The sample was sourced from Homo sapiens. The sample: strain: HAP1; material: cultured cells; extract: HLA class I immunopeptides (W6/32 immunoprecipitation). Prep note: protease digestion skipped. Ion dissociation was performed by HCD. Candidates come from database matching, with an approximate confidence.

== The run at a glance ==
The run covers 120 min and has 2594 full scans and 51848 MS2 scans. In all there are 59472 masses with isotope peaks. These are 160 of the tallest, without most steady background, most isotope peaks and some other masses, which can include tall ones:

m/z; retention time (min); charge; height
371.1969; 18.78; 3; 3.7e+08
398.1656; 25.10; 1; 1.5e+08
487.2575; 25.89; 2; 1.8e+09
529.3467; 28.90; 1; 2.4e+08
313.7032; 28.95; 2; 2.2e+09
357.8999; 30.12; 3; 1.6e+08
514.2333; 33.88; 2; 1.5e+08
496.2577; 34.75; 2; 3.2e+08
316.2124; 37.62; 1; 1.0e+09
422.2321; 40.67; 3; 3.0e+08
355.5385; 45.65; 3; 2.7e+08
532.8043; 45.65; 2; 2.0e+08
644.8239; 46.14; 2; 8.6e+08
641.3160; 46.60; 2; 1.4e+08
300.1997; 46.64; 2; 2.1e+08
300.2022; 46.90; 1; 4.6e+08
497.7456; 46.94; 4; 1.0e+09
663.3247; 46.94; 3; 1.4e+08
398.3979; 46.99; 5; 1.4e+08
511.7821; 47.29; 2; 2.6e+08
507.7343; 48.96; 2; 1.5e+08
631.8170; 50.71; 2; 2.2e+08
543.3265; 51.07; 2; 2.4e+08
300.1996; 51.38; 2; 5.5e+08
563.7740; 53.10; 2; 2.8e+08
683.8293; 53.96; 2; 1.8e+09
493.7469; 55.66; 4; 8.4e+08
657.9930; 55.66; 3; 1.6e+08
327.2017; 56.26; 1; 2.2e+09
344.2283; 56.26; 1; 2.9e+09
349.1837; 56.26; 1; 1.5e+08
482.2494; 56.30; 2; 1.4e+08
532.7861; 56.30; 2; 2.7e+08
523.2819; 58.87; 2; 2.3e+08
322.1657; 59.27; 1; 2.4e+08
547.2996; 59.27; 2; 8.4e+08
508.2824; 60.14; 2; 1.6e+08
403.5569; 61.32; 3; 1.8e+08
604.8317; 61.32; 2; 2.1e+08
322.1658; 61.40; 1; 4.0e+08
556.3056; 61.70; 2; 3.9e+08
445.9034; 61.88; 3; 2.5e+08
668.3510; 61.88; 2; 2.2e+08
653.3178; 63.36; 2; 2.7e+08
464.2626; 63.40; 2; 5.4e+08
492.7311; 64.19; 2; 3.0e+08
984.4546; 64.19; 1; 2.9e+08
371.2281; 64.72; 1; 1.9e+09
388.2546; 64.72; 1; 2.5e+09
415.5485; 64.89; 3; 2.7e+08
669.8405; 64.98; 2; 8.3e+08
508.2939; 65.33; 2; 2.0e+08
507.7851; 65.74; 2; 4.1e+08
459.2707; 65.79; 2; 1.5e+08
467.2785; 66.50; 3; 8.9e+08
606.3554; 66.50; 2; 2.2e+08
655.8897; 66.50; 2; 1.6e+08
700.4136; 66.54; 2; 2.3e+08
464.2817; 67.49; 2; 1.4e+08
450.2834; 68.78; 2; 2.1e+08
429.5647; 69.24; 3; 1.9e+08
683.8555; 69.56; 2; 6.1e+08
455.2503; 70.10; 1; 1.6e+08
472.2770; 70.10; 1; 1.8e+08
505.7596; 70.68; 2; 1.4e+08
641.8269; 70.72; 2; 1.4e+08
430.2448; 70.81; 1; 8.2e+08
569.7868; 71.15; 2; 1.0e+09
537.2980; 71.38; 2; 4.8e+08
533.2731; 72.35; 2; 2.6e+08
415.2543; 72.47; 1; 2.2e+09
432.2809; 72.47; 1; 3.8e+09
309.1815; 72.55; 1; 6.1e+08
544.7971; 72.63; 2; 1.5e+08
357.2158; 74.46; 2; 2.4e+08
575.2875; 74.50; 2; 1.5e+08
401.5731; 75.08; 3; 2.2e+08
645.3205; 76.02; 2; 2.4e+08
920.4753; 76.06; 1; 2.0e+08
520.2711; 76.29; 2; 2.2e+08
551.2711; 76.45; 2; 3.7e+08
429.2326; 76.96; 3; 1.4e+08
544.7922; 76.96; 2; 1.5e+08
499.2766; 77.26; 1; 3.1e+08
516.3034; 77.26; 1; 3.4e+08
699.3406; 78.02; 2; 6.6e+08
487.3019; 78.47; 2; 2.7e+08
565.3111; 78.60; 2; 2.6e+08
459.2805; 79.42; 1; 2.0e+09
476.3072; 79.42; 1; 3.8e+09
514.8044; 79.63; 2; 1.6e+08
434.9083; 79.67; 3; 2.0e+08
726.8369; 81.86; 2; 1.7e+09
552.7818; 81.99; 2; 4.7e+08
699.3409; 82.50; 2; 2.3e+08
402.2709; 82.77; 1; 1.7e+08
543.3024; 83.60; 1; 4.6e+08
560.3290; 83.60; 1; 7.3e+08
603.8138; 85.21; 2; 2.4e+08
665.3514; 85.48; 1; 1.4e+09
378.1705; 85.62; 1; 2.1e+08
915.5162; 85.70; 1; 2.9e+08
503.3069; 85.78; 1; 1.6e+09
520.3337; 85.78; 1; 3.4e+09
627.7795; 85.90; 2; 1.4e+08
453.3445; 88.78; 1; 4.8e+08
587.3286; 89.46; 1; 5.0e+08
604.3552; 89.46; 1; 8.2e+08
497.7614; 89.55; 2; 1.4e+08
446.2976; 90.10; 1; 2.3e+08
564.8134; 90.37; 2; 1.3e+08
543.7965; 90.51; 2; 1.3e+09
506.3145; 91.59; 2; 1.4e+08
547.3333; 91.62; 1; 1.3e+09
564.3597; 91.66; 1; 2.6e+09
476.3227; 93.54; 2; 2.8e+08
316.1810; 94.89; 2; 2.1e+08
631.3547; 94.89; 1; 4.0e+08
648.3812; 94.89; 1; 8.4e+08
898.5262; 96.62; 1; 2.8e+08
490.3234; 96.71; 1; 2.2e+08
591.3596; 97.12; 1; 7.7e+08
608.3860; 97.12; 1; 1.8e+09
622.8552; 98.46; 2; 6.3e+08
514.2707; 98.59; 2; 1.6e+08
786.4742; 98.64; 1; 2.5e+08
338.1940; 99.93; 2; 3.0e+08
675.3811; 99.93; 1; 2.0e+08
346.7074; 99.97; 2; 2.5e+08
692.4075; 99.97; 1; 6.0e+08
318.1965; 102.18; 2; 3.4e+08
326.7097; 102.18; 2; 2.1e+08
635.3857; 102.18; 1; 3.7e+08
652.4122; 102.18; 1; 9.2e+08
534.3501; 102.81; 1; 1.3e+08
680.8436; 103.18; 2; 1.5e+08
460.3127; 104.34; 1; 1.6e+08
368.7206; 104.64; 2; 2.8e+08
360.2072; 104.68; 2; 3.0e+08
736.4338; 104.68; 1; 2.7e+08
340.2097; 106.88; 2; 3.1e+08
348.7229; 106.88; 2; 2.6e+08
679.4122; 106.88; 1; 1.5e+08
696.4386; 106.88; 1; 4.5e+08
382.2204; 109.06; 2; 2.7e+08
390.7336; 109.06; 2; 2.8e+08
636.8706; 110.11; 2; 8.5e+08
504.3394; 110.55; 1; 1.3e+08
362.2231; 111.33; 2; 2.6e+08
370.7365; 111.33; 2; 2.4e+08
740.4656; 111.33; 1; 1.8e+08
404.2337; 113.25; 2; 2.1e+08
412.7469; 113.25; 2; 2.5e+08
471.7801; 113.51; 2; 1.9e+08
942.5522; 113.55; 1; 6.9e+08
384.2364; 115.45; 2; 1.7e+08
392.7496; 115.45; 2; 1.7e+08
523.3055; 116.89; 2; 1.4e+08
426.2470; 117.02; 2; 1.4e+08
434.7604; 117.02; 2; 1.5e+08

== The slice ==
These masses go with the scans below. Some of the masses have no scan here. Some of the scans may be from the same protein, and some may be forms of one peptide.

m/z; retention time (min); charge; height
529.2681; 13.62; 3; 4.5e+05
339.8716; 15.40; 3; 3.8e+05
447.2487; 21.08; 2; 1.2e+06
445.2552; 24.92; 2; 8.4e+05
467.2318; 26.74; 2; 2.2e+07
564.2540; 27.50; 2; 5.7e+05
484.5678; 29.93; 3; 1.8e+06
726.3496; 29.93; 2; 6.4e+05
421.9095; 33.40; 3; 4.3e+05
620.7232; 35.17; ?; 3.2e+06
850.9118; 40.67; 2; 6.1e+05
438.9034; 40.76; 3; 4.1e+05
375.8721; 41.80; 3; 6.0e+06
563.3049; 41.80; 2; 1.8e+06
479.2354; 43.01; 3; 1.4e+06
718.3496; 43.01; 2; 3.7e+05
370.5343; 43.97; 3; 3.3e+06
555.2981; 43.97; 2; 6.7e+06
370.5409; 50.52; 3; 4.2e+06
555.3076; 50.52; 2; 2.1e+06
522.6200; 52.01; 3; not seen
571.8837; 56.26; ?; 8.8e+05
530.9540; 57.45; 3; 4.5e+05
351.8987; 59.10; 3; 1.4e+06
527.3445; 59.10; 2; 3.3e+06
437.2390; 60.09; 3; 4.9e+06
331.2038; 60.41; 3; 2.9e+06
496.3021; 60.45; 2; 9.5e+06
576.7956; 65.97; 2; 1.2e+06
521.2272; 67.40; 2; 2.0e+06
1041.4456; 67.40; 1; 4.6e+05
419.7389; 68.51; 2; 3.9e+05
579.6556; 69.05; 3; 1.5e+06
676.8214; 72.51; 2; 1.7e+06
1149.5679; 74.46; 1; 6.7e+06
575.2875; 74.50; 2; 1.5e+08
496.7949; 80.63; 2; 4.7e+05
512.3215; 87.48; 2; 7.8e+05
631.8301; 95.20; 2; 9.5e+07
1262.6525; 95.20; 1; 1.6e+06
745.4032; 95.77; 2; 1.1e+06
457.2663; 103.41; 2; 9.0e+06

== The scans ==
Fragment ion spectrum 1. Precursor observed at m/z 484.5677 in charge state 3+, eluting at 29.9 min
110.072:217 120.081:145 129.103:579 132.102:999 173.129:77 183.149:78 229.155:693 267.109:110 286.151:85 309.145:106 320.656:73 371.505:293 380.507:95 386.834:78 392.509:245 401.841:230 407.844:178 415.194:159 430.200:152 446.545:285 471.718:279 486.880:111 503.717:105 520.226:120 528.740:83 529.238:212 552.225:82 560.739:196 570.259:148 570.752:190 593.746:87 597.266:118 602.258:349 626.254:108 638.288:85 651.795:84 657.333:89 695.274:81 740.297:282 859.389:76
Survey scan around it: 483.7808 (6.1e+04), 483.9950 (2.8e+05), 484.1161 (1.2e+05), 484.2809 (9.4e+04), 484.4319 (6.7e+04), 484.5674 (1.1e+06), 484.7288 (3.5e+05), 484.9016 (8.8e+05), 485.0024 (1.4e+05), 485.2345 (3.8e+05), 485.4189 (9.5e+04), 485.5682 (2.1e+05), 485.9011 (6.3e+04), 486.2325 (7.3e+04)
Ion assignments: {"132.10": "y1", "286.15": "b2", "320.66": "b5-NH3++", "415.19": "b3", "430.20": "b7++", "503.72": "b8++", "529.24": "b4", "552.23": "b9-NH3++", "560.74": "b9++", "602.26": "b10-H2O++", "651.80": "b11-H2O++", "657.33": "b5", "859.39": "b7"}
Peptide call: REENKSDM(ox)NTVL
Confidence: confident
Protein: Acetyl-CoA carboxylase 1 (ACACA, Q13085)

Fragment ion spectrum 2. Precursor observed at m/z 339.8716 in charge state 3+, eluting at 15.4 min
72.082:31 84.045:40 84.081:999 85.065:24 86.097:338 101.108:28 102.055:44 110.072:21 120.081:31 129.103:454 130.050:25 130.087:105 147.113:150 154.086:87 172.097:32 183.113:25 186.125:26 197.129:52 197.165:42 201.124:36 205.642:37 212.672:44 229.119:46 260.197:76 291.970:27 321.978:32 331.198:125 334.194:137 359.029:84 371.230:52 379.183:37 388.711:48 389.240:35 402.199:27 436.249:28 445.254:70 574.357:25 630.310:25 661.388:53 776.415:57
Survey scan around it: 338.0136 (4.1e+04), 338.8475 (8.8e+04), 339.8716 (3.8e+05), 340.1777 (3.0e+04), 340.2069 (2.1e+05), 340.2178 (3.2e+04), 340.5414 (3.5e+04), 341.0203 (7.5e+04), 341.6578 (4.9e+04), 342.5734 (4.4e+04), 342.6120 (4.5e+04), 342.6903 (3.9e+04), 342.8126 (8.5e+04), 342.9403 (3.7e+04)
Ion assignments: {"84.05": "Imm-E-H2O", "84.08": "Imm-K-NH3", "86.10": "Imm-L/I", "101.11": "a1", "102.06": "Imm-E", "129.10": "y1-H2O", "130.09": "y1-NH3", "147.11": "y1", "260.20": "y2", "331.20": "y6++", "334.19": "prec-NH3+++", "371.23": "y3-H2O", "388.71": "y7++", "389.24": "y3", "402.20": "internal SGKE", "436.25": "b8++", "445.25": "y8++", "574.36": "y5", "661.39": "y6", "776.42": "y7"}
Peptide call: KLDSGKELK
Confidence: confident
Protein: Heat shock protein HSP 90-beta (HSP90AB1, P08238) (or a close relative)

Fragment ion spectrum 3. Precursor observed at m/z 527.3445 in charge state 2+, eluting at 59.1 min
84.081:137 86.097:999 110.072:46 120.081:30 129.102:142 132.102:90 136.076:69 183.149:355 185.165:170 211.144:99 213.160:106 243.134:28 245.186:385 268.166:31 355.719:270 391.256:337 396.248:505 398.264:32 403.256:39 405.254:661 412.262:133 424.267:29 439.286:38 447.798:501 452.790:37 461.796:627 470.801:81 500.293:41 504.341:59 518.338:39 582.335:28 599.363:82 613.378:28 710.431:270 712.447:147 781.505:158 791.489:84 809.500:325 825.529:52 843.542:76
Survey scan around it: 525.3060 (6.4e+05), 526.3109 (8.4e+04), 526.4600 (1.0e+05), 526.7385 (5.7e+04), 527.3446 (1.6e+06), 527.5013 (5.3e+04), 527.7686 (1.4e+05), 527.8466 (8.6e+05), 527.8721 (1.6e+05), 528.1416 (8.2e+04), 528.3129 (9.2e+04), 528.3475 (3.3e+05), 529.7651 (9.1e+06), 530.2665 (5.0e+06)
Ion assignments: {"84.08": "Imm-K-NH3", "86.10": "Imm-L/I", "132.10": "y1", "183.15": "a2", "185.17": "internal VI-CO", "211.14": "b2", "213.16": "internal VI", "245.19": "y2", "268.17": "b3", "355.72": "b7++", "396.25": "b8-H2O++", "405.25": "b8++", "424.27": "b4", "452.79": "b9-H2O++", "461.80": "b9++", "518.34": "prec-H2O++", "582.34": "b6", "710.43": "b7", "781.51": "a8", "791.49": "b8-H2O", "809.50": "b8", "825.53": "y8-H2O", "843.54": "y8"}
Peptide call: PIGRGTKVIL
Confidence: confident
Protein: Heat shock protein HSP 90-beta (HSP90AB1, P08238) (or a close relative)

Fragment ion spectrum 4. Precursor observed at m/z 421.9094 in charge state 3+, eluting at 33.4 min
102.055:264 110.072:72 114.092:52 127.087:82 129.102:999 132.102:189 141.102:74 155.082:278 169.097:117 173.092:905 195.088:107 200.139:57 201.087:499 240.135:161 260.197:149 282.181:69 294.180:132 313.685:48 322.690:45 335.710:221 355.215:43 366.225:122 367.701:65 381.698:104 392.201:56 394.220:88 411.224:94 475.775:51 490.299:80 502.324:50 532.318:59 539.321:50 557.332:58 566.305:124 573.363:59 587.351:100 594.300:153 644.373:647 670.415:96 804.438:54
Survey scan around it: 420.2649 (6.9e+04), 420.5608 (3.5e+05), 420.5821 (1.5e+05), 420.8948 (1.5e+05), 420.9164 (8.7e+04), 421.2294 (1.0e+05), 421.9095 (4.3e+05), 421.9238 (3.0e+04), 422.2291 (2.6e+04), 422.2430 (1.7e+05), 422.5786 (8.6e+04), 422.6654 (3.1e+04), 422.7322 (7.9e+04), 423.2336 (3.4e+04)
Ion assignments: {"102.06": "Imm-E", "110.07": "Imm-H", "114.09": "y1-H2O", "132.10": "y1", "173.09": "a2", "201.09": "b2", "260.20": "y2", "282.18": "internal PAL", "335.71": "y6++", "355.22": "y10+++", "381.70": "b8++", "394.22": "internal AKGH", "411.22": "internal PALE", "502.32": "y4", "532.32": "y10++", "539.32": "internal PALEK", "566.31": "a6", "573.36": "y5", "594.30": "b6", "670.42": "y6"}
Peptide call: AEAKGHPALEKL
Confidence: confident
Protein: Intraflagellar transport protein 172 homolog (IFT172, Q9UG01)

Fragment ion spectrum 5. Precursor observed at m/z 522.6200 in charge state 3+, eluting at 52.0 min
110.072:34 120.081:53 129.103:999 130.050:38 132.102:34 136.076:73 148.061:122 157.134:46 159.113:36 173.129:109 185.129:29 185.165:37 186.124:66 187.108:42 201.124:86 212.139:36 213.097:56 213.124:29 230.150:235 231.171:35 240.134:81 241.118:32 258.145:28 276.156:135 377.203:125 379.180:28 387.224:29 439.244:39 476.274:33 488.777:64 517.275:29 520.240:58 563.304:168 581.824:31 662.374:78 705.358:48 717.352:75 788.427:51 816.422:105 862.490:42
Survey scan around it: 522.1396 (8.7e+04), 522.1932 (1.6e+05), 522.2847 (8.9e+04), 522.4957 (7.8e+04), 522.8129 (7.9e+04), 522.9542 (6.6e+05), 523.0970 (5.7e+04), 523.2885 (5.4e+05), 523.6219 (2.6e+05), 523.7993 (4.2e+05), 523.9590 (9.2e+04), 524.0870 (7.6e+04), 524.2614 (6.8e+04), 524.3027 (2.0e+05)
Ion assignments: {"120.08": "Imm-F", "230.15": "a2", "240.13": "b2-H2O", "241.12": "b2-NH3", "258.15": "b2", "520.24": "b4", "705.36": "b6"}
Peptide call: KEFDGKSLVSVTKE-(amid)
Confidence: possible
Protein: Heat shock protein HSP 90-beta (HSP90AB1, P08238) (or a close relative), if the peptide is right

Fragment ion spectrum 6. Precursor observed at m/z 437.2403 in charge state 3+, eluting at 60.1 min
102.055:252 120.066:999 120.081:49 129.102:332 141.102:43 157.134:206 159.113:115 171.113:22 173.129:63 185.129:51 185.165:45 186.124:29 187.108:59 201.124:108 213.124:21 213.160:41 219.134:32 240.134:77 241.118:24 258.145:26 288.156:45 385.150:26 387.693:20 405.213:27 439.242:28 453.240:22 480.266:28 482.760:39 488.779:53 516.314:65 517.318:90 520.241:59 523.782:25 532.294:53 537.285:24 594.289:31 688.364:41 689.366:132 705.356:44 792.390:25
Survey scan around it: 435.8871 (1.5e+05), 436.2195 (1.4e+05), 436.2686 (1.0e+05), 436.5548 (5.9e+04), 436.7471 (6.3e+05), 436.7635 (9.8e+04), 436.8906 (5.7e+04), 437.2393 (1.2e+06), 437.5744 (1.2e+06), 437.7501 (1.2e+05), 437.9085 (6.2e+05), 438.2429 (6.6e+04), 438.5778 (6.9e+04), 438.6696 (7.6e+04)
Ion assignments: {"102.06": "y1-H2O", "120.07": "y1", "120.08": "Imm-F", "159.11": "internal VS-CO", "185.17": "internal LV-CO", "186.12": "internal GK", "187.11": "internal VS", "201.12": "y2-H2O", "213.16": "internal LV", "219.13": "y2", "240.13": "b2-H2O", "241.12": "b2-NH3", "258.15": "b2", "288.16": "y3-H2O", "387.69": "b7-H2O++", "405.21": "b3", "453.24": "b8++", "520.24": "b4", "537.29": "b10-H2O++", "705.36": "b6", "792.39": "b7"}
Peptide call: KEFDGKSLVSVT
Confidence: confident
Protein: Heat shock protein HSP 90-beta (HSP90AB1, P08238) (or a close relative)

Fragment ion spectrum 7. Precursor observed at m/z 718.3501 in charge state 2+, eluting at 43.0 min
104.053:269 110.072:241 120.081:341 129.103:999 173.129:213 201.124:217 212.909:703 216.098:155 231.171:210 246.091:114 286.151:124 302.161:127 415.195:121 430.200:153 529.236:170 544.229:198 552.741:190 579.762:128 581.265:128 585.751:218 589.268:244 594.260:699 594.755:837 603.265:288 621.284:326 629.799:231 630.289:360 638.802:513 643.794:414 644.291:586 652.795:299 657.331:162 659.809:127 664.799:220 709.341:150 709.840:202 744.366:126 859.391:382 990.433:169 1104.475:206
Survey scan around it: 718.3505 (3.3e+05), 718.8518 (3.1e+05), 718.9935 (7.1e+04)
Relative to scan 1, the neutral mass is about 16.00 Da lighter. Shared peaks include scan 1's b2, b3, b4, b5, b7 and b7++. Moved by the same mass, divided by the ion's charge: scan 1's b9++ to 552.74.
Ion assignments: {"104.05": "Imm-M", "173.13": "internal TV-CO", "201.12": "internal TV", "216.10": "internal NT", "231.17": "y2", "246.09": "internal MN", "286.15": "b2", "415.20": "b3", "430.20": "b7++", "529.24": "b4", "544.23": "b9-NH3++", "552.74": "b9++", "594.26": "b10-H2O++", "594.76": "b10-NH3++", "603.27": "b10++", "643.79": "b11-H2O++", "644.29": "b11-NH3++", "652.80": "b11++", "657.33": "b5", "709.34": "prec-H2O++", "709.84": "prec-NH3++", "744.37": "b6", "859.39": "b7", "990.43": "b8", "1104.48": "b9"}
Peptide call: REENKSDMNTVL
Confidence: confident
Protein: Acetyl-CoA carboxylase 1 (ACACA, Q13085)

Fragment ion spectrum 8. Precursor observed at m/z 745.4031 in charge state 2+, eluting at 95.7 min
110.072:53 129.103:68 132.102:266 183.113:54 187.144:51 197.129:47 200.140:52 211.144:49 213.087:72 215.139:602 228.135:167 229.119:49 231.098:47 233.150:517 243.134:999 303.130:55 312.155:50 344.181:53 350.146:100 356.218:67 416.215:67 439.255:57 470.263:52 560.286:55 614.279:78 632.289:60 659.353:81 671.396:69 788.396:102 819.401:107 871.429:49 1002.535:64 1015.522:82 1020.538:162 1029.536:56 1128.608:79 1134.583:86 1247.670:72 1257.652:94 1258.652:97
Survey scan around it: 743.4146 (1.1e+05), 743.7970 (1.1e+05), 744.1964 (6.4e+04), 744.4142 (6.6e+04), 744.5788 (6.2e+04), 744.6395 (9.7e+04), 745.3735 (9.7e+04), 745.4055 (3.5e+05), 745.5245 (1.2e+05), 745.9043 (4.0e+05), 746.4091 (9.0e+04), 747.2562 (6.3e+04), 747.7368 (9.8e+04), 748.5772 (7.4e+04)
Ion assignments: {"110.07": "Imm-H", "132.10": "y1", "200.14": "internal IN-CO", "211.14": "internal PI", "213.09": "internal PD", "215.14": "a2", "228.14": "internal IN", "229.12": "internal VE", "231.10": "internal ET", "233.15": "y2", "243.13": "b2", "344.18": "y3-H2O", "350.15": "internal PDH", "356.22": "b3", "439.26": "internal PIVE", "470.26": "b4", "560.29": "internal PDHPI", "659.35": "internal PDHPIV", "671.40": "y6", "819.40": "b7", "1002.54": "y9-H2O", "1020.54": "y9", "1029.54": "b9", "1128.61": "b10", "1134.58": "y10", "1247.67": "y11", "1257.65": "b11", "1258.65": "b11 isotope"}
Peptide call: LEINPDHPIVETL
Confidence: confident
Protein: Heat shock protein HSP 90-beta (HSP90AB1, P08238)

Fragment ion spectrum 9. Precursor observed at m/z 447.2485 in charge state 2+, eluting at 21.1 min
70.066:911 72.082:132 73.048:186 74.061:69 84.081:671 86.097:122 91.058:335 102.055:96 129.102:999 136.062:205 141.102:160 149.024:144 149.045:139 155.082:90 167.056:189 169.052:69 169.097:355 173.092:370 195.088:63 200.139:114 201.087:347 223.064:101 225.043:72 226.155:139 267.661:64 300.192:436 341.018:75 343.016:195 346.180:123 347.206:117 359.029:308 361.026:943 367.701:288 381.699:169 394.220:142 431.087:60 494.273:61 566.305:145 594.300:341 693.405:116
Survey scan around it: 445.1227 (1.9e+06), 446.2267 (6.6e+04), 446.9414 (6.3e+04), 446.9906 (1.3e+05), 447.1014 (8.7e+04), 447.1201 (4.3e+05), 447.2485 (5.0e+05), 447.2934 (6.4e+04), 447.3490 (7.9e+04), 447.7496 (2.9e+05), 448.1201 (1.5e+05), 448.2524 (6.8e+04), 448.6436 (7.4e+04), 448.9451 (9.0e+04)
Relative to scan 4, the neutral mass is about 370.22 Da lighter. Shared peaks include that scan's b2, b6 and b8++. Shifted by that mass, divided by the ion's charge: that scan's y6 to 300.19 (y3 here), y10++ to 347.21 (y7++ here).
Ion assignments: {"70.07": "Imm-P", "84.08": "Imm-K-NH3", "86.10": "Imm-L/I", "102.06": "Imm-E", "173.09": "a2", "201.09": "b2", "300.19": "y3", "346.18": "b7++", "347.21": "y7++", "381.70": "b8++", "394.22": "internal AKGH", "494.27": "y5", "566.31": "a6", "594.30": "b6", "693.41": "y7"}
Peptide call: AEAKGHPAL
Confidence: confident
Protein: Intraflagellar transport protein 172 homolog (IFT172, Q9UG01)

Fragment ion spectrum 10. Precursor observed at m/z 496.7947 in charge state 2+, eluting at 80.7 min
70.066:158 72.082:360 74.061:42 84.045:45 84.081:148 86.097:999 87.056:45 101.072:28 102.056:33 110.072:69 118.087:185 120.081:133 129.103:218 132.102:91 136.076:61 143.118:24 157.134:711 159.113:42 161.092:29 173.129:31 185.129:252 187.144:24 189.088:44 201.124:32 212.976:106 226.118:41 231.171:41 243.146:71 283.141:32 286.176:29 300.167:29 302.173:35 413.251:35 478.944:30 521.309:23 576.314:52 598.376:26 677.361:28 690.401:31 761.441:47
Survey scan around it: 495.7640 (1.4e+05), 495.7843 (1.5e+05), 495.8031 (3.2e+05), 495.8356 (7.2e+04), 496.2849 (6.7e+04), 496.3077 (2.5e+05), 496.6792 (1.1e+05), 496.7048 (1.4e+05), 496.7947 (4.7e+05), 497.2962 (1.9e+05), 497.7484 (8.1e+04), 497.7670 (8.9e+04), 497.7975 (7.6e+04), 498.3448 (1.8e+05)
Ion assignments: {"72.08": "Imm-V", "74.06": "Imm-T", "84.08": "Imm-K-NH3", "86.10": "Imm-L/I", "87.06": "Imm-N", "120.08": "Imm-F", "132.10": "y1", "157.13": "a2", "161.09": "internal TS-CO", "185.13": "b2", "189.09": "internal TS", "243.15": "internal NK", "286.18": "b3", "302.17": "y5-NH3++", "521.31": "y4"}
Peptide call: ALTSVNKFL
Confidence: probable
Protein: Golgi-specific brefeldin A-resistance guanine nucleotide exchange factor 1 (GBF1, Q92538)

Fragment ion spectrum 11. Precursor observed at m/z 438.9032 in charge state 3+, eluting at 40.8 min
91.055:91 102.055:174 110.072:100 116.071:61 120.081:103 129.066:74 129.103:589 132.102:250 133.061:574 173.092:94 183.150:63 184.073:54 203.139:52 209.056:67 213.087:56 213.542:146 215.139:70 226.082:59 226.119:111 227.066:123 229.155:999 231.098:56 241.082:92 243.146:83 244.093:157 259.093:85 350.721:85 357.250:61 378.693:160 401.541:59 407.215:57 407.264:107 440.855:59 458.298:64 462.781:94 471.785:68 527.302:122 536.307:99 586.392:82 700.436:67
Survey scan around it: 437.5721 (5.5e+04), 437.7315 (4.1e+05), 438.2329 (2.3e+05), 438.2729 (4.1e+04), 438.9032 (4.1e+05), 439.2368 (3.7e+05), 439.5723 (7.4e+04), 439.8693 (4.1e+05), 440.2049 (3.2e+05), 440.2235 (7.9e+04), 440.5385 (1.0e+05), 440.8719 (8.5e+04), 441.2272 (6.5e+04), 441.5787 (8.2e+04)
Ion assignments: {"102.06": "Imm-E", "132.10": "y1", "226.08": "b2-H2O", "227.07": "b2-NH3", "229.16": "y2", "231.10": "internal EE-CO", "241.08": "internal EE-H2O", "243.15": "internal NK", "244.09": "b2", "259.09": "internal EE", "350.72": "y6++", "357.25": "y3", "407.26": "y7++", "458.30": "y4", "462.78": "y8-H2O++", "471.79": "y8++", "527.30": "y9-H2O++", "536.31": "y9++", "586.39": "y5", "700.44": "y6"}
Peptide call: DQEELNKTKPI
Confidence: confident
Protein: Heat shock protein HSP 90-beta (HSP90AB1, P08238) (or a close relative)

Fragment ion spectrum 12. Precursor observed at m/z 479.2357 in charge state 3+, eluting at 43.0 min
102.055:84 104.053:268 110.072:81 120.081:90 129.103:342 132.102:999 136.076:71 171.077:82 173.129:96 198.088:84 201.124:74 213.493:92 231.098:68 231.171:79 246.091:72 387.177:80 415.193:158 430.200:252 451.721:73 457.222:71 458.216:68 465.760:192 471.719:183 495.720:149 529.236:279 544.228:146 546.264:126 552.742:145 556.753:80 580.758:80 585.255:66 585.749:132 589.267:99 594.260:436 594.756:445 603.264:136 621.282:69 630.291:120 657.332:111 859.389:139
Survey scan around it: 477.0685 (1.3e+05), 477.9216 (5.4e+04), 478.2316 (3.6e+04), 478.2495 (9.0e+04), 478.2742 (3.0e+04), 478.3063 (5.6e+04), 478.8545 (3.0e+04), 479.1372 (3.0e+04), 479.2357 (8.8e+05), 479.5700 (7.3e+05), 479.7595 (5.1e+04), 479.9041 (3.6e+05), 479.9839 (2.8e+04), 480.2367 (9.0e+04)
The same neutral mass as scan 7, in a different charge state and at about the same time. The peaks in common include that scan's b3, b4, b5, b7, b7++, b9++, b10++ and y2.
Ion assignments: {"102.06": "Imm-E", "104.05": "Imm-M", "132.10": "y1", "173.13": "internal TV-CO", "201.12": "internal TV", "231.17": "y2", "246.09": "internal MN", "415.19": "b3", "430.20": "b7++", "495.72": "b8++", "529.24": "b4", "544.23": "b9-NH3++", "552.74": "b9++", "594.26": "b10-H2O++", "594.76": "b10-NH3++", "603.26": "b10++", "657.33": "b5", "859.39": "b7"}
Peptide call: REENKSDMNTVL
Confidence: confident
Protein: Acetyl-CoA carboxylase 1 (ACACA, Q13085)

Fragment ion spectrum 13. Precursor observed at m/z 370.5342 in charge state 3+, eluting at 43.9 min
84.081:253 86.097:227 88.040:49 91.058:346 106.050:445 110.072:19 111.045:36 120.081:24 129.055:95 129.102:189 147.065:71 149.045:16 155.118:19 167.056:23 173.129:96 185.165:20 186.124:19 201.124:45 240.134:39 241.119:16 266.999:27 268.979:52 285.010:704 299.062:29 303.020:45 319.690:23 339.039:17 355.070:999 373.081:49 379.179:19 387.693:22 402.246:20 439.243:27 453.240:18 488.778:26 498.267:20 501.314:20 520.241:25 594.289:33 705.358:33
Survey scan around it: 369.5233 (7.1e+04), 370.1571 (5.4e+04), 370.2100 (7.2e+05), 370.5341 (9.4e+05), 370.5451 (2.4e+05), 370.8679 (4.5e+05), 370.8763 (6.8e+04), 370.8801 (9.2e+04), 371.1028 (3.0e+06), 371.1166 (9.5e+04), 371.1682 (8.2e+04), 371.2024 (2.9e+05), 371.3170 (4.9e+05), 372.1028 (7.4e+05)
Compared with scan 6, this peptide measures about 200.12 Da lighter. The peaks in common include scan 6's b4, b6 and b8++.
Ion assignments: {"84.08": "Imm-K-NH3", "86.10": "Imm-L/I", "88.04": "y1-H2O", "106.05": "y1", "120.08": "Imm-F", "240.13": "b2-H2O", "241.12": "b2-NH3", "387.69": "b7-H2O++", "453.24": "b8++", "520.24": "b4", "705.36": "b6"}
Peptide call: KEFDGKSLVS
Confidence: probable
Protein: Heat shock protein HSP 90-beta (HSP90AB1, P08238) (or a close relative)

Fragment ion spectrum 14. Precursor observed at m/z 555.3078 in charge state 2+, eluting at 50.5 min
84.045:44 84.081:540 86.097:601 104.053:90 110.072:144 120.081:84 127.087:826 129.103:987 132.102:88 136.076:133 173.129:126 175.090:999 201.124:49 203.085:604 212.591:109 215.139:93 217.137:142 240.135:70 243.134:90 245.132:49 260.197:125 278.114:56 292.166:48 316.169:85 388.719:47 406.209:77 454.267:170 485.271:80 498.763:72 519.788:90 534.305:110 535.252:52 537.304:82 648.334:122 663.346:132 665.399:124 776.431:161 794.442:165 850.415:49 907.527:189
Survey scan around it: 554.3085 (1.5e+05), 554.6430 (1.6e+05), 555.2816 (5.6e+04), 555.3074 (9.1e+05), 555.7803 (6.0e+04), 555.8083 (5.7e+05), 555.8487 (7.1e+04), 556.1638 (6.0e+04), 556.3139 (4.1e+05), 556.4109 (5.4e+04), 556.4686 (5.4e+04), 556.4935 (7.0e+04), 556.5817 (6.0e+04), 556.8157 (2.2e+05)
Ion assignments: {"84.05": "Imm-E-H2O", "84.08": "Imm-K-NH3", "86.10": "Imm-L/I", "104.05": "Imm-M", "132.10": "y1", "136.08": "Imm-Y", "175.09": "a2", "203.09": "b2", "215.14": "internal LE-CO", "217.14": "internal ML-CO", "243.13": "internal LE", "245.13": "internal ML", "260.20": "y2", "278.11": "internal NY", "292.17": "internal YK", "316.17": "b3", "388.72": "y6-H2O++", "406.21": "internal KNY", "454.27": "y7++", "485.27": "internal LEKN", "519.79": "y8++", "534.31": "internal KNYK", "535.25": "internal EKNY", "537.30": "y4", "665.40": "y5", "776.43": "y6-H2O", "794.44": "y6", "850.42": "b7", "907.53": "y7"}
Peptide call: AMLEKNYKL
Confidence: confident
Protein: Intraflagellar transport protein 172 homolog (IFT172, Q9UG01)

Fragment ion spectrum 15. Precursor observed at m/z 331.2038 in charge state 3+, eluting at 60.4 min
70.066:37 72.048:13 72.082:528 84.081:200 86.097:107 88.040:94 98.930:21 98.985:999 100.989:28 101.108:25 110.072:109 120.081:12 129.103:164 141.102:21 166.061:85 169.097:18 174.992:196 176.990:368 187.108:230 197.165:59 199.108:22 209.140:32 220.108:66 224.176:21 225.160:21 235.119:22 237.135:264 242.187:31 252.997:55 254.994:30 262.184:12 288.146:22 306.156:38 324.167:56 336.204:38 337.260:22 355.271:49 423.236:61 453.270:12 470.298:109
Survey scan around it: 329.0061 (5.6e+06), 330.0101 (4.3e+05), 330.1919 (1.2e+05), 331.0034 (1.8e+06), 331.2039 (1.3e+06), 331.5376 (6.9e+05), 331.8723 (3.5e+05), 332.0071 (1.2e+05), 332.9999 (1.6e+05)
Ion assignments: {"70.07": "Imm-P", "72.08": "Imm-V", "84.08": "Imm-K-NH3", "86.10": "Imm-L/I", "88.04": "Imm-D", "101.11": "a1", "110.07": "Imm-H", "169.10": "y2-H2O", "187.11": "y2", "224.18": "b2-H2O", "225.16": "b2-NH3", "242.19": "b2", "306.16": "y3-H2O", "324.17": "y3", "336.20": "internal VVH", "337.26": "b3-H2O", "355.27": "b3", "423.24": "y4", "453.27": "b4-NH3", "470.30": "b4"}
Peptide call: KLLDVVHPA
Confidence: confident
Protein: T-complex protein 1 subunit eta (CCT7, Q99832)

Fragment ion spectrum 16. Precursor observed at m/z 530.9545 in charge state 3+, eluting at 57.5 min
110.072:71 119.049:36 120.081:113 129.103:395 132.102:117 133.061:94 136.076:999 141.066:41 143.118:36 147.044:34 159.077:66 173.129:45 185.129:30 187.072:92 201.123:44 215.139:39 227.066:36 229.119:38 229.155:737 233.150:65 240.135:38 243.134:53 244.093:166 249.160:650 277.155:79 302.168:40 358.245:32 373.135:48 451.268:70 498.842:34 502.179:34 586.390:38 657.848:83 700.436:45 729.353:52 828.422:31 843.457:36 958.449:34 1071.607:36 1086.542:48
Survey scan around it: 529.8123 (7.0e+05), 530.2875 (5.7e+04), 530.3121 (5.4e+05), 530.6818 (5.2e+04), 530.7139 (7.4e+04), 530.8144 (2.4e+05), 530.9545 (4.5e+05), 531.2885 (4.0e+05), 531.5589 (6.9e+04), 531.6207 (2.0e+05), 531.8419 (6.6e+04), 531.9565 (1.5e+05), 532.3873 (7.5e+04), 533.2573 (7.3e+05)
Compared with scan 11, the neutral mass is about 276.15 Da heavier. Recurring here: that scan's y1, y2, y5 and y6.
Ion assignments: {"132.10": "y1", "136.08": "Imm-Y", "201.12": "internal ID-CO", "215.14": "internal EL-CO", "229.12": "internal ID", "229.16": "y2", "243.13": "internal EL", "244.09": "internal DQ", "249.16": "a2", "277.16": "b2", "358.25": "internal KTK", "373.14": "internal DQE", "502.18": "internal DQEE", "586.39": "y5", "657.85": "y11++", "700.44": "y6", "1071.61": "y9"}
Peptide call: YIDQEELNKTKPI
Confidence: confident
Protein: Heat shock protein HSP 90-beta (HSP90AB1, P08238) (or a close relative)

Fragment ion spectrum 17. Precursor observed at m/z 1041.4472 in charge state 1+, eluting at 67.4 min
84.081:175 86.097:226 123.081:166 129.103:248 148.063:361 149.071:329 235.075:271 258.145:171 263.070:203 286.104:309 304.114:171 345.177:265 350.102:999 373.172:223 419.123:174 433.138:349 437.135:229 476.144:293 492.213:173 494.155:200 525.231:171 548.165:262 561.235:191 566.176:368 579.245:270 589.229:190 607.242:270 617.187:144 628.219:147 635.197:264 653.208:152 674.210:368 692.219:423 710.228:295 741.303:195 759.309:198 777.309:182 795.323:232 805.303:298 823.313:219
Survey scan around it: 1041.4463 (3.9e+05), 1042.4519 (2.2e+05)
Ion assignments: {"86.10": "Imm-L/I", "258.15": "internal SGI", "304.11": "b3", "345.18": "internal SGIS", "350.10": "internal SM(ox)D", "373.17": "internal DSGI", "437.14": "internal SM(ox)DS", "548.17": "b5-H2O", "566.18": "b5", "635.20": "b6-H2O", "653.21": "b6", "692.22": "b7-H2O", "710.23": "b7", "795.32": "a8", "805.30": "b8-H2O", "823.31": "b8"}
Peptide call: SESM(ox)DSGISL
Confidence: confident
Protein: Caspase-3 (CASP3, P42574)

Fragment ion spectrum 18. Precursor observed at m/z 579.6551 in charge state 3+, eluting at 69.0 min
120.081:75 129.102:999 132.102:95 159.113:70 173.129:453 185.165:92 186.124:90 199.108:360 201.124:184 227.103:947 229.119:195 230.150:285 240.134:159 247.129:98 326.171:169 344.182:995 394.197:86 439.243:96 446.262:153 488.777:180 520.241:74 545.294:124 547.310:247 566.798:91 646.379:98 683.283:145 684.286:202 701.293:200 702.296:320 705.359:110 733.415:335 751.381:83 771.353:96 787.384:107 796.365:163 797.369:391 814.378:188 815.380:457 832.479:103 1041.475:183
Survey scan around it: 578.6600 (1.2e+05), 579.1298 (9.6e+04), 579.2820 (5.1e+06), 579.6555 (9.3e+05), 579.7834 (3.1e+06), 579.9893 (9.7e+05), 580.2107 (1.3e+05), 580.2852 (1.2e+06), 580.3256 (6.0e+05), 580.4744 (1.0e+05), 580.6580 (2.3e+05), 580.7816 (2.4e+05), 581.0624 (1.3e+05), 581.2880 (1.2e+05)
Compared with scan 6, the neutral mass is about 427.24 Da heavier. Recurring here: scan 6's b4 and b6. Moved by the same mass: that scan's y1 to 547.31 (y5 here), y2 to 646.38 (y6 here).
Ion assignments: {"120.08": "Imm-F", "132.10": "y1", "230.15": "a2", "240.13": "b2-H2O", "446.26": "y4", "520.24": "b4", "547.31": "y5", "646.38": "y6", "705.36": "b6", "733.42": "y7", "832.48": "y8"}
Peptide call: KEFDGKSLVSVTKEGL
Confidence: confident
Protein: Heat shock protein HSP 90-beta (HSP90AB1, P08238) (or a close relative)

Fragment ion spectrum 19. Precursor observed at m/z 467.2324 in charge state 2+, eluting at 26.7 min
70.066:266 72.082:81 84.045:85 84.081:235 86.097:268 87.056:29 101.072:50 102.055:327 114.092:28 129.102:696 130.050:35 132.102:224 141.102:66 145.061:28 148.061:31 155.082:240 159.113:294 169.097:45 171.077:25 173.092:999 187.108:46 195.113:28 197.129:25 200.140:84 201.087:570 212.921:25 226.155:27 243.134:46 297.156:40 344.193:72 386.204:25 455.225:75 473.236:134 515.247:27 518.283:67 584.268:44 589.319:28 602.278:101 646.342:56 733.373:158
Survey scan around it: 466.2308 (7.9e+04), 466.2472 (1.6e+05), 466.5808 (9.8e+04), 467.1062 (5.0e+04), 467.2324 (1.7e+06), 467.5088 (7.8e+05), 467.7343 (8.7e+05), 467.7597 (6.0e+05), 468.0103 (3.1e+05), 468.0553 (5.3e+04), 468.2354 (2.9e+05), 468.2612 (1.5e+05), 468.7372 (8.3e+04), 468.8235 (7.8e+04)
Ion assignments: {"84.05": "Imm-E-H2O", "84.08": "Imm-K-NH3", "86.10": "Imm-L/I", "102.06": "Imm-E", "114.09": "y1-H2O", "132.10": "y1", "145.06": "internal SG", "173.09": "a2", "200.14": "internal AK", "201.09": "b2", "243.13": "y2-H2O", "344.19": "internal SGAK", "386.20": "internal GAKE", "518.28": "y4", "589.32": "y5", "646.34": "y6", "733.37": "y7"}
Peptide call: AESGAKEEL
Confidence: confident
Protein: Myristoylated alanine-rich C-kinase substrate (MARCKS, P29966)

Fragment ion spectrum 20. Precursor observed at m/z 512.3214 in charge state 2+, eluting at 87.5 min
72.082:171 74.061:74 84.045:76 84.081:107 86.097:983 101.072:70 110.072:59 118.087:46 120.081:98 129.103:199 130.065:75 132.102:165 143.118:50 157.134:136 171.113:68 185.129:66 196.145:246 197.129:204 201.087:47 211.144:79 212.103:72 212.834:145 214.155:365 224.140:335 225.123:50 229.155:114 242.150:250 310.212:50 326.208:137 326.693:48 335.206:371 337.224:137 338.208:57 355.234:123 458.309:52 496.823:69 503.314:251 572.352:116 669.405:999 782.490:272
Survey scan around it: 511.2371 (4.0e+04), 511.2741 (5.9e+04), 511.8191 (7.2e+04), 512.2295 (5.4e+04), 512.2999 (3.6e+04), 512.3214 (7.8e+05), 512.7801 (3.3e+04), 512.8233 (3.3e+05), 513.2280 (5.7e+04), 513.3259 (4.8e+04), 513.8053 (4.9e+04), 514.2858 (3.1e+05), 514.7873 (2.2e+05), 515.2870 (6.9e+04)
Ion assignments: {"72.08": "Imm-V", "84.05": "Imm-Q-NH3", "86.10": "Imm-L/I", "101.07": "a1", "118.09": "y1", "171.11": "y2-H2O", "211.14": "internal LP", "212.10": "internal PN", "214.16": "a2", "224.14": "b2-H2O", "225.12": "b2-NH3", "242.15": "b2", "326.69": "y6-NH3++", "335.21": "y6++", "337.22": "b3-H2O", "338.21": "b3-NH3", "355.23": "b3", "458.31": "y4", "503.31": "prec-H2O++", "572.35": "y5", "669.41": "y6", "782.49": "y7"}
Peptide call: QLLPNLRAV
Confidence: confident
Protein: Pterin-4-alpha-carbinolamine dehydratase (PCBD1, P61457)

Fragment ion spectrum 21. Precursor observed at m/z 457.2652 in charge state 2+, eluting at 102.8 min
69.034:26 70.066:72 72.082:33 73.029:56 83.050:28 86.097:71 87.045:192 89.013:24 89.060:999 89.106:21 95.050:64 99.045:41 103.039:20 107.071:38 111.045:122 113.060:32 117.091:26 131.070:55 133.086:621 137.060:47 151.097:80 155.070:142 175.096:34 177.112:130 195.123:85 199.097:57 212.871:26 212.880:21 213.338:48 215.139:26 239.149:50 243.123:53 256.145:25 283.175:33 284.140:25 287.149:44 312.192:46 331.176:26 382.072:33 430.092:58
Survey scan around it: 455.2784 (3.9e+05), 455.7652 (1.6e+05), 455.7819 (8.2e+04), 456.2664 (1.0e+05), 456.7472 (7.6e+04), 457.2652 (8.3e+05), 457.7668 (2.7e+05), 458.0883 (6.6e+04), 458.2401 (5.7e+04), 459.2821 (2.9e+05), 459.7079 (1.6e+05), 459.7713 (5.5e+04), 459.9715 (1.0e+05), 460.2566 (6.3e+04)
Ion assignments: no assignments
Peptide call: none found

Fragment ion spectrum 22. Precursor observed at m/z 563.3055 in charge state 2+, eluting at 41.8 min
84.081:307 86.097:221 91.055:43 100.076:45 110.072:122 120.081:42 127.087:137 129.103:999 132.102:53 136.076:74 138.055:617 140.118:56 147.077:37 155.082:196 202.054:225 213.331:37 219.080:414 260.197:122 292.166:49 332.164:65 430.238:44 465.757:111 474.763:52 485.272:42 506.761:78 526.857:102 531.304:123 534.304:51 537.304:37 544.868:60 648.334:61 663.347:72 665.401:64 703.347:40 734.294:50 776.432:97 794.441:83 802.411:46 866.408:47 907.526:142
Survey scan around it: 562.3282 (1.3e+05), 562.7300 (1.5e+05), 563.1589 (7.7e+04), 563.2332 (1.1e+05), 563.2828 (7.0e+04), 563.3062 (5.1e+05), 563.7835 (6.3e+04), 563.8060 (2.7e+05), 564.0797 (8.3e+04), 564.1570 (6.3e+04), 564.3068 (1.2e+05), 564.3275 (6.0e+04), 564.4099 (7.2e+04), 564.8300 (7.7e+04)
Against scan 14, the neutral mass is about 16.00 Da heavier. Recurring here: scan 14's y1, y2, y4, y5, y6 and y7. Moved by the same mass: that scan's b2 to 219.08, b3 to 332.16, b7 to 866.41.
Ion assignments: {"84.08": "Imm-K-NH3", "86.10": "Imm-L/I", "132.10": "y1", "136.08": "Imm-Y", "155.08": "b2-CH4SO", "219.08": "b2", "260.20": "y2", "332.16": "b3", "485.27": "internal LEKN", "531.30": "prec-CH4SO++", "534.30": "internal KNYK", "537.30": "y4", "665.40": "y5", "703.35": "b6", "776.43": "y6-H2O", "794.44": "y6", "802.41": "b7-CH4SO", "866.41": "b7", "907.53": "y7"}
Peptide call: AM(ox)LEKNYKL
Confidence: confident
Protein: Intraflagellar transport protein 172 homolog (IFT172, Q9UG01)

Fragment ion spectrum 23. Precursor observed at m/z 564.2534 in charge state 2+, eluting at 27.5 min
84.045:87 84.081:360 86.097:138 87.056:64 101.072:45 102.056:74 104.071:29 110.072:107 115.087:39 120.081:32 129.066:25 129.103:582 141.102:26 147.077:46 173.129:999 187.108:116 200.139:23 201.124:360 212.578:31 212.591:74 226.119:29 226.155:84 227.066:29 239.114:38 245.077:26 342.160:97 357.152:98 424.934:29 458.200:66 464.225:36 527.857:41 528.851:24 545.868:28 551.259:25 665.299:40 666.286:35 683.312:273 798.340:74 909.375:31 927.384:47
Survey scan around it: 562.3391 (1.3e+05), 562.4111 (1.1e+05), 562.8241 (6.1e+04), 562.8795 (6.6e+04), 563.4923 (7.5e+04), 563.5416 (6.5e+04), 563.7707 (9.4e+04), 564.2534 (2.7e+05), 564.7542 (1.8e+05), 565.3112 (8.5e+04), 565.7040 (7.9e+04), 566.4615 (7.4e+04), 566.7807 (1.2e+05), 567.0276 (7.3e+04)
Ion assignments: {"84.05": "Imm-E-H2O", "86.10": "Imm-L/I", "87.06": "Imm-N", "101.07": "Imm-Q", "102.06": "Imm-E", "110.07": "Imm-H", "173.13": "a2", "201.12": "b2", "226.12": "internal PQ", "227.07": "internal ED-H2O", "239.11": "internal TH", "245.08": "internal ED", "342.16": "y6++", "357.15": "y3", "458.20": "y4", "464.23": "internal PQTH", "551.26": "internal PQTHS", "665.30": "y6-H2O", "666.29": "y6-NH3", "683.31": "y6", "798.34": "y7", "909.38": "y8-H2O", "927.38": "y8"}
Peptide call: SLEDPQTHSN
Confidence: confident
Protein: Heat shock protein HSP 90-beta (HSP90AB1, P08238) (or a close relative)

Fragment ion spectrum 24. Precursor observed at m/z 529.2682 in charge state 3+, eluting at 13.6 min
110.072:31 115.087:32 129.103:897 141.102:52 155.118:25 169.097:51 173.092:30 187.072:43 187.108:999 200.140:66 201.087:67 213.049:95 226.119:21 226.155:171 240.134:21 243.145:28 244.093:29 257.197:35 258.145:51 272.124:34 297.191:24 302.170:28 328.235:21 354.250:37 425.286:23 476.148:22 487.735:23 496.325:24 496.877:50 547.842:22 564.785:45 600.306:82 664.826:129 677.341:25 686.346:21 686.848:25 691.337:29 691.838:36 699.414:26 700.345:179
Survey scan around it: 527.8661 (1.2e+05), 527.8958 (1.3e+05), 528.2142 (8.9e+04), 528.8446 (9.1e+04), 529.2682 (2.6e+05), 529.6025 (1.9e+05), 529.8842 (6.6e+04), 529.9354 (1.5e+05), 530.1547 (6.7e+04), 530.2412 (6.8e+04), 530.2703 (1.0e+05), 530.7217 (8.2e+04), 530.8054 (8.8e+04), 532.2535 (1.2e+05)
Ion assignments: {"169.10": "y2-H2O", "173.09": "internal EA-CO", "187.07": "internal GE", "187.11": "y2", "201.09": "internal EA", "226.12": "b2-NH3", "240.13": "y3-H2O", "243.15": "b2", "244.09": "internal GEG", "257.20": "internal KK", "258.15": "y3", "272.12": "internal AEA", "564.79": "b11++", "600.31": "b12++", "664.83": "b13++", "691.34": "b14-H2O++", "691.84": "b14-NH3++", "699.41": "b6", "700.35": "b14++"}
Peptide call: KNKKEAGEGGEAEAPA
Confidence: probable
Protein: Myristoylated alanine-rich C-kinase substrate (MARCKS, P29966)

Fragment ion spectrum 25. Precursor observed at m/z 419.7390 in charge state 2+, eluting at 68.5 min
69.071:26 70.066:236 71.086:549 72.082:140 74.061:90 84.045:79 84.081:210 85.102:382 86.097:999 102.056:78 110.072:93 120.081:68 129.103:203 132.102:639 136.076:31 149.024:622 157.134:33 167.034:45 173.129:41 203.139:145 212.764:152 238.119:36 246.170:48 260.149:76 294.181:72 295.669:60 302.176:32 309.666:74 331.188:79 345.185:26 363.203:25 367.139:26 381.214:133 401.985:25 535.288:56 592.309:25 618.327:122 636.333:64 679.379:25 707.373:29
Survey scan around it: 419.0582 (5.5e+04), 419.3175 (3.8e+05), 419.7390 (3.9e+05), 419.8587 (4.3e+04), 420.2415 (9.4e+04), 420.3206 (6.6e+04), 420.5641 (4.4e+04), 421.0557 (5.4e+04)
Ion assignments: {"70.07": "Imm-P", "72.08": "Imm-V", "74.06": "Imm-T", "86.10": "Imm-L/I", "132.10": "y1", "203.14": "y2", "294.18": "b3", "363.20": "b4-H2O", "381.21": "b4", "535.29": "b6", "618.33": "b7-H2O", "636.33": "b7", "679.38": "a8", "707.37": "b8"}
Peptide call: PPVSPGTAL
Confidence: confident
Protein: High mobility group protein HMG-I/HMG-Y (HMGA1, P17096)

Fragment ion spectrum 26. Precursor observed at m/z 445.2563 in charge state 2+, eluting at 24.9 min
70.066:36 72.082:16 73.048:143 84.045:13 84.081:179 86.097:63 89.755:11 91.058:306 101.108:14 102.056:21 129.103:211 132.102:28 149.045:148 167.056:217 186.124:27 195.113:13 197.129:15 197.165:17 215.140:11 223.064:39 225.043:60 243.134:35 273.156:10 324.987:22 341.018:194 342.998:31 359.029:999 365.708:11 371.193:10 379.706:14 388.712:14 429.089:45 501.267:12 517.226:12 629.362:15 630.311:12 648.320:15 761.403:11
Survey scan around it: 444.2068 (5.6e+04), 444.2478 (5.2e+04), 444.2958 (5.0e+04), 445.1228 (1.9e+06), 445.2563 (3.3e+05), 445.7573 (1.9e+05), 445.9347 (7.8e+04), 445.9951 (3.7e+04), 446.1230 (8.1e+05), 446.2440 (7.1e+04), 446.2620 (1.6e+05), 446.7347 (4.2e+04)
Ion assignments: {"84.05": "Imm-E-H2O", "84.08": "Imm-K-NH3", "86.10": "Imm-L/I", "101.11": "a1", "102.06": "Imm-E", "132.10": "y1", "243.13": "y2-H2O", "371.19": "b7-NH3++", "379.71": "b7++", "501.27": "b5", "629.36": "b6", "630.31": "y6-H2O", "648.32": "y6", "761.40": "y7"}
Peptide call: KLDSGKEL
Confidence: probable
Protein: Heat shock protein HSP 90-beta (HSP90AB1, P08238) (or a close relative)

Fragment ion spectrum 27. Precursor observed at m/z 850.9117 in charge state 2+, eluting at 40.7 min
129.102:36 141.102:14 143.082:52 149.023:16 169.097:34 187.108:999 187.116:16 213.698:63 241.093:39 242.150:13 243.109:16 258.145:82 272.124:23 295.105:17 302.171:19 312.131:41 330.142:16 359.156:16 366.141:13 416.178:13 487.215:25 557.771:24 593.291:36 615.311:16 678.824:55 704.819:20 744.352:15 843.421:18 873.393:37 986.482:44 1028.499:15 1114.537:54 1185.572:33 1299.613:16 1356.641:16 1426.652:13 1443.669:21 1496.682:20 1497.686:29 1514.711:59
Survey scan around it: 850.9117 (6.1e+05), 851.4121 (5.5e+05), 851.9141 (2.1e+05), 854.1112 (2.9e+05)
Ion assignments: {"143.08": "b2", "169.10": "y2-H2O", "187.11": "y2", "242.15": "internal LQ", "243.11": "internal ANG", "258.15": "y3", "272.12": "b3", "330.14": "internal ANGS", "359.16": "b4", "416.18": "b5", "487.22": "b6", "557.77": "b11++", "593.29": "b12++", "615.31": "b7", "678.82": "b14++", "744.35": "b8", "873.39": "b9", "986.48": "b10", "1114.54": "b11", "1185.57": "b12", "1299.61": "b13", "1356.64": "b14", "1426.65": "b15-NH3", "1443.67": "b15", "1497.69": "b16-NH3", "1514.71": "b16"}
Peptide call: AAESGAKEELQANGSAPA
Confidence: confident
Protein: Myristoylated alanine-rich C-kinase substrate (MARCKS, P29966)

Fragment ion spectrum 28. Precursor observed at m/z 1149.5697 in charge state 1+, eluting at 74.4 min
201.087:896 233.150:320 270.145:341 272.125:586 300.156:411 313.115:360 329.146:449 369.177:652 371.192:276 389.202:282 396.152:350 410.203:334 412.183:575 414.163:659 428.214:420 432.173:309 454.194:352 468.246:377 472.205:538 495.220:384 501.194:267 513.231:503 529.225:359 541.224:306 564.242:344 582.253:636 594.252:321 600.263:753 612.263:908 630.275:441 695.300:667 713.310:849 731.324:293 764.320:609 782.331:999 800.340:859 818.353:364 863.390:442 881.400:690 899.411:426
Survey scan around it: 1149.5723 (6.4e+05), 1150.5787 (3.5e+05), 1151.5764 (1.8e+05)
Ion assignments: {"201.09": "b2", "233.15": "y2", "272.13": "internal VGD", "300.16": "b3", "329.15": "internal VGDG", "389.20": "internal TTSV", "472.21": "b5", "529.23": "b6", "612.26": "b7-H2O", "630.28": "b7", "713.31": "b8-H2O", "731.32": "b8", "800.34": "b9-H2O", "818.35": "b9", "899.41": "b10-H2O"}
Peptide call: AEVGDGTTSVTL
Confidence: confident
Protein: T-complex protein 1 subunit eta (CCT7, Q99832)

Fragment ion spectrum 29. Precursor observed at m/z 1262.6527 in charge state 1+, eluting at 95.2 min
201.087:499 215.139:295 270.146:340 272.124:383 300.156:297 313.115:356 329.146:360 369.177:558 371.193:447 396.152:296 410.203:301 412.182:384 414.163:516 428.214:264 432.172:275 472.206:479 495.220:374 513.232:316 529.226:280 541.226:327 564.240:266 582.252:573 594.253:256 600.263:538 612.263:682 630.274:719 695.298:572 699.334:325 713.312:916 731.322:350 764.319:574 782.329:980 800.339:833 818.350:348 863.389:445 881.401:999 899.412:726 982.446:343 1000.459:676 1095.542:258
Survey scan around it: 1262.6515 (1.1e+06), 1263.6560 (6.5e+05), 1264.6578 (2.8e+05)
Against scan 28, the neutral mass is about 113.08 Da heavier. Shared peaks include that scan's b2, b3, b5, b6, b7, b8 and b9.
Ion assignments: {"201.09": "b2", "272.12": "internal VGD", "300.16": "b3", "329.15": "internal VGDG", "472.21": "b5", "529.23": "b6", "612.26": "b7-H2O", "630.27": "b7", "713.31": "b8-H2O", "731.32": "b8", "800.34": "b9-H2O", "818.35": "b9", "899.41": "b10-H2O", "1000.46": "b11-H2O"}
Peptide call: AEVGDGTTSVTLL
Confidence: confident
Protein: T-complex protein 1 subunit eta (CCT7, Q99832)

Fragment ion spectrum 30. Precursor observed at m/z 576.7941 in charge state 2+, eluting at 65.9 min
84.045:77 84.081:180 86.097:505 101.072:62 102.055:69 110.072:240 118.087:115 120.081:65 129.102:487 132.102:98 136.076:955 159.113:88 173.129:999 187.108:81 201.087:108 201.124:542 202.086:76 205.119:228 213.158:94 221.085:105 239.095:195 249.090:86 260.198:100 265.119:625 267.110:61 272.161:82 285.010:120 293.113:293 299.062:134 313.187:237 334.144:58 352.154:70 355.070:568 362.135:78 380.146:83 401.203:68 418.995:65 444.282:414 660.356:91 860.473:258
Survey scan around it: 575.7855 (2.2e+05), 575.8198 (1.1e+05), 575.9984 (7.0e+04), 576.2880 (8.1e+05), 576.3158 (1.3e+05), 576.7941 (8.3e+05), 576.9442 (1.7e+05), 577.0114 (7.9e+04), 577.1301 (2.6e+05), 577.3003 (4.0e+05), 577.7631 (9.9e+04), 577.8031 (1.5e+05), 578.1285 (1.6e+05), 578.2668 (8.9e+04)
Ion assignments: {"84.05": "Imm-E-H2O", "84.08": "Imm-K-NH3", "86.10": "Imm-L/I", "102.06": "Imm-E", "132.10": "y1", "136.08": "Imm-Y", "173.13": "internal SL-CO", "201.12": "internal SL", "260.20": "y2", "265.12": "a2", "293.11": "b2", "313.19": "internal PSK", "352.15": "a3", "362.14": "b3-H2O", "380.15": "b3", "444.28": "y4", "660.36": "y6", "860.47": "y8"}
Peptide call: YESLTDPSKL
Confidence: confident
Protein: Heat shock protein HSP 90-beta (HSP90AB1, P08238) (or a close relative)

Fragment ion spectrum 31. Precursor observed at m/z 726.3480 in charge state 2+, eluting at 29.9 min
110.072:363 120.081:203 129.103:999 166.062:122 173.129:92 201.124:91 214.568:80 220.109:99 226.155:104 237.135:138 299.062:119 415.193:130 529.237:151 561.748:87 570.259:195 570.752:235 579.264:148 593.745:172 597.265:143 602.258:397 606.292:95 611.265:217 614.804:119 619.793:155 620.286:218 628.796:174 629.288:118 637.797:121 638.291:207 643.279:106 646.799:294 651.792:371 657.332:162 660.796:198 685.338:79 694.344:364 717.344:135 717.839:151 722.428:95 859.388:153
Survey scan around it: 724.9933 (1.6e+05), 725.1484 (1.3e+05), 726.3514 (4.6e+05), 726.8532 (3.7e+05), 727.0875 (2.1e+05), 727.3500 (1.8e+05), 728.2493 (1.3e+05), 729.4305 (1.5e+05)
Same neutral mass as scan 1, in a different charge state and at about the same time. The peaks in common include that scan's b3, b4, b5 and b7.
Ion assignments: {"415.19": "b3", "529.24": "b4", "602.26": "b10-H2O++", "611.27": "b10++", "651.79": "b11-H2O++", "657.33": "b5", "660.80": "b11++", "694.34": "prec-CH4SO++", "717.34": "prec-H2O++", "717.84": "prec-H2O++ isotope", "859.39": "b7"}
Peptide call: REENKSDM(ox)NTVL
Confidence: confident
Protein: Acetyl-CoA carboxylase 1 (ACACA, Q13085)

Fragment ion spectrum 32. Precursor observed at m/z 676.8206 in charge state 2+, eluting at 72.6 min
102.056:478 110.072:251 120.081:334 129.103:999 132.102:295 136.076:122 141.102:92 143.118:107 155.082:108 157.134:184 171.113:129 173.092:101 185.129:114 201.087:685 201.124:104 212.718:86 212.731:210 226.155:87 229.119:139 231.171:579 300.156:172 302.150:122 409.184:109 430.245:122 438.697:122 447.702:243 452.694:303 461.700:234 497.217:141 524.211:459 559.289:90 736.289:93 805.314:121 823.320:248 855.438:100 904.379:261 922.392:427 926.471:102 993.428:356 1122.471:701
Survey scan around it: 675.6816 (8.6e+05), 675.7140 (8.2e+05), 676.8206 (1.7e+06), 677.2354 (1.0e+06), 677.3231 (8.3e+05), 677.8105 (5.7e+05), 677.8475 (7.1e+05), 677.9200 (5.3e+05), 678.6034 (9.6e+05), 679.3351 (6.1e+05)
Ion assignments: {"102.06": "Imm-E", "110.07": "Imm-H", "132.10": "y1", "143.12": "internal VA-CO", "171.11": "internal VA", "173.09": "a2", "201.09": "b2", "201.12": "internal EV-CO", "229.12": "internal EV", "231.17": "y2", "300.16": "internal VAE", "409.18": "b4", "452.69": "b9-H2O++", "461.70": "b9++", "497.22": "b10++", "524.21": "b5", "736.29": "b7", "805.31": "b8-H2O", "823.32": "b8", "904.38": "b9-H2O", "922.39": "b9", "993.43": "b10", "1122.47": "b11"}
Peptide call: AEAHDPDSVAEVL
Confidence: confident
Protein: Intraflagellar transport protein 172 homolog (IFT172, Q9UG01)

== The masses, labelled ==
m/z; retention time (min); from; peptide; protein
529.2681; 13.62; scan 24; KNKKEAGEGGEAEAPA; MARCKS
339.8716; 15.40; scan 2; KLDSGKELK; HSP90AB1 (or a close relative)
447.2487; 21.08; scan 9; AEAKGHPAL; IFT172
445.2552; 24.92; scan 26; KLDSGKEL; HSP90AB1 (or a close relative)
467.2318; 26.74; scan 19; AESGAKEEL; MARCKS
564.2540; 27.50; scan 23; SLEDPQTHSN; HSP90AB1 (or a close relative)
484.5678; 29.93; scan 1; REENKSDM(ox)NTVL; ACACA
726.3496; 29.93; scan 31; REENKSDM(ox)NTVL; ACACA
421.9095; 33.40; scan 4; AEAKGHPALEKL; IFT172
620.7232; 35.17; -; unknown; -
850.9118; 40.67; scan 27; AAESGAKEELQANGSAPA; MARCKS
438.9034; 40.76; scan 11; DQEELNKTKPI; HSP90AB1 (or a close relative)
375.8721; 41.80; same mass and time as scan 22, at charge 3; AM(ox)LEKNYKL; IFT172
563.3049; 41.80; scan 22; AM(ox)LEKNYKL; IFT172
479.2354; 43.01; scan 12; REENKSDMNTVL; ACACA
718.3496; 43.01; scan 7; REENKSDMNTVL; ACACA
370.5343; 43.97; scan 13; KEFDGKSLVS; HSP90AB1 (or a close relative)
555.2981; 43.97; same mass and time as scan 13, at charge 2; KEFDGKSLVS; HSP90AB1 (or a close relative)
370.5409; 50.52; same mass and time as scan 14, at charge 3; AMLEKNYKL; IFT172
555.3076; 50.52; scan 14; AMLEKNYKL; IFT172
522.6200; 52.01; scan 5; KEFDGKSLVSVTKE-(amid) (uncertain); HSP90AB1 (or a close relative), if the peptide is right
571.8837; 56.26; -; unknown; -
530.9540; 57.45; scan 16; YIDQEELNKTKPI; HSP90AB1 (or a close relative)
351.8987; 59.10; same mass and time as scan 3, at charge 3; PIGRGTKVIL; HSP90AB1 (or a close relative)
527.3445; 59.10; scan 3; PIGRGTKVIL; HSP90AB1 (or a close relative)
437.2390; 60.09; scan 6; KEFDGKSLVSVT; HSP90AB1 (or a close relative)
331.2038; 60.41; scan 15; KLLDVVHPA; CCT7
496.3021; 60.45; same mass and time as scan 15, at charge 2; KLLDVVHPA; CCT7
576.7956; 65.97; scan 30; YESLTDPSKL; HSP90AB1 (or a close relative)
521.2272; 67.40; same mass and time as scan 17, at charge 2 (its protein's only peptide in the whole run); SESM(ox)DSGISL; CASP3 (rests on one peptide)
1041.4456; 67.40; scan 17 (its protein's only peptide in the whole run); SESM(ox)DSGISL; CASP3 (rests on one peptide)
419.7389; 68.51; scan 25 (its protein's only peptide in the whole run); PPVSPGTAL; HMGA1 (rests on one peptide)
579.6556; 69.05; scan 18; KEFDGKSLVSVTKEGL; HSP90AB1 (or a close relative)
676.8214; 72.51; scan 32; AEAHDPDSVAEVL; IFT172
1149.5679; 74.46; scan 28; AEVGDGTTSVTL; CCT7
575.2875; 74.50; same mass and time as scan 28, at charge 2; AEVGDGTTSVTL; CCT7
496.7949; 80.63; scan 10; ALTSVNKFL; GBF1
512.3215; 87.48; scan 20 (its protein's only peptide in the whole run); QLLPNLRAV; PCBD1 (rests on one peptide)
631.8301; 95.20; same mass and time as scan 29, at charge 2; AEVGDGTTSVTLL; CCT7
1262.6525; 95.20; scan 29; AEVGDGTTSVTLL; CCT7
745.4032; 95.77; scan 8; LEINPDHPIVETL; HSP90AB1
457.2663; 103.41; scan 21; unknown; -

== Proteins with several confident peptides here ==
- Scans 2, 3, 6, 8, 11, 13, 16, 18, 23, 26 and 30: 11 peptides of Heat shock protein HSP 90-beta (HSP90AB1, P08238). These scans cover residues 56-72, 174-183, 276-288, 526-541, 626-638 and 669-678 of its 724 residues. 10 of the peptides could also come from a close relative. Scan 5 may belong here too.
- Scans 4, 9, 14, 22 and 32: 4 peptides of Intraflagellar transport protein 172 homolog (IFT172, Q9UG01). These scans cover residues 689-697, 728-739 and 1191-1203 of its 1749 residues.
- Scans 15, 28 and 29: 3 peptides of T-complex protein 1 subunit eta (CCT7, Q99832). These scans cover residues 67-75 and 88-100 of its 543 residues.
- Scans 19, 24 and 27: 3 peptides of Myristoylated alanine-rich C-kinase substrate (MARCKS, P29966). These scans cover residues 49-66 and 173-188 of its 332 residues.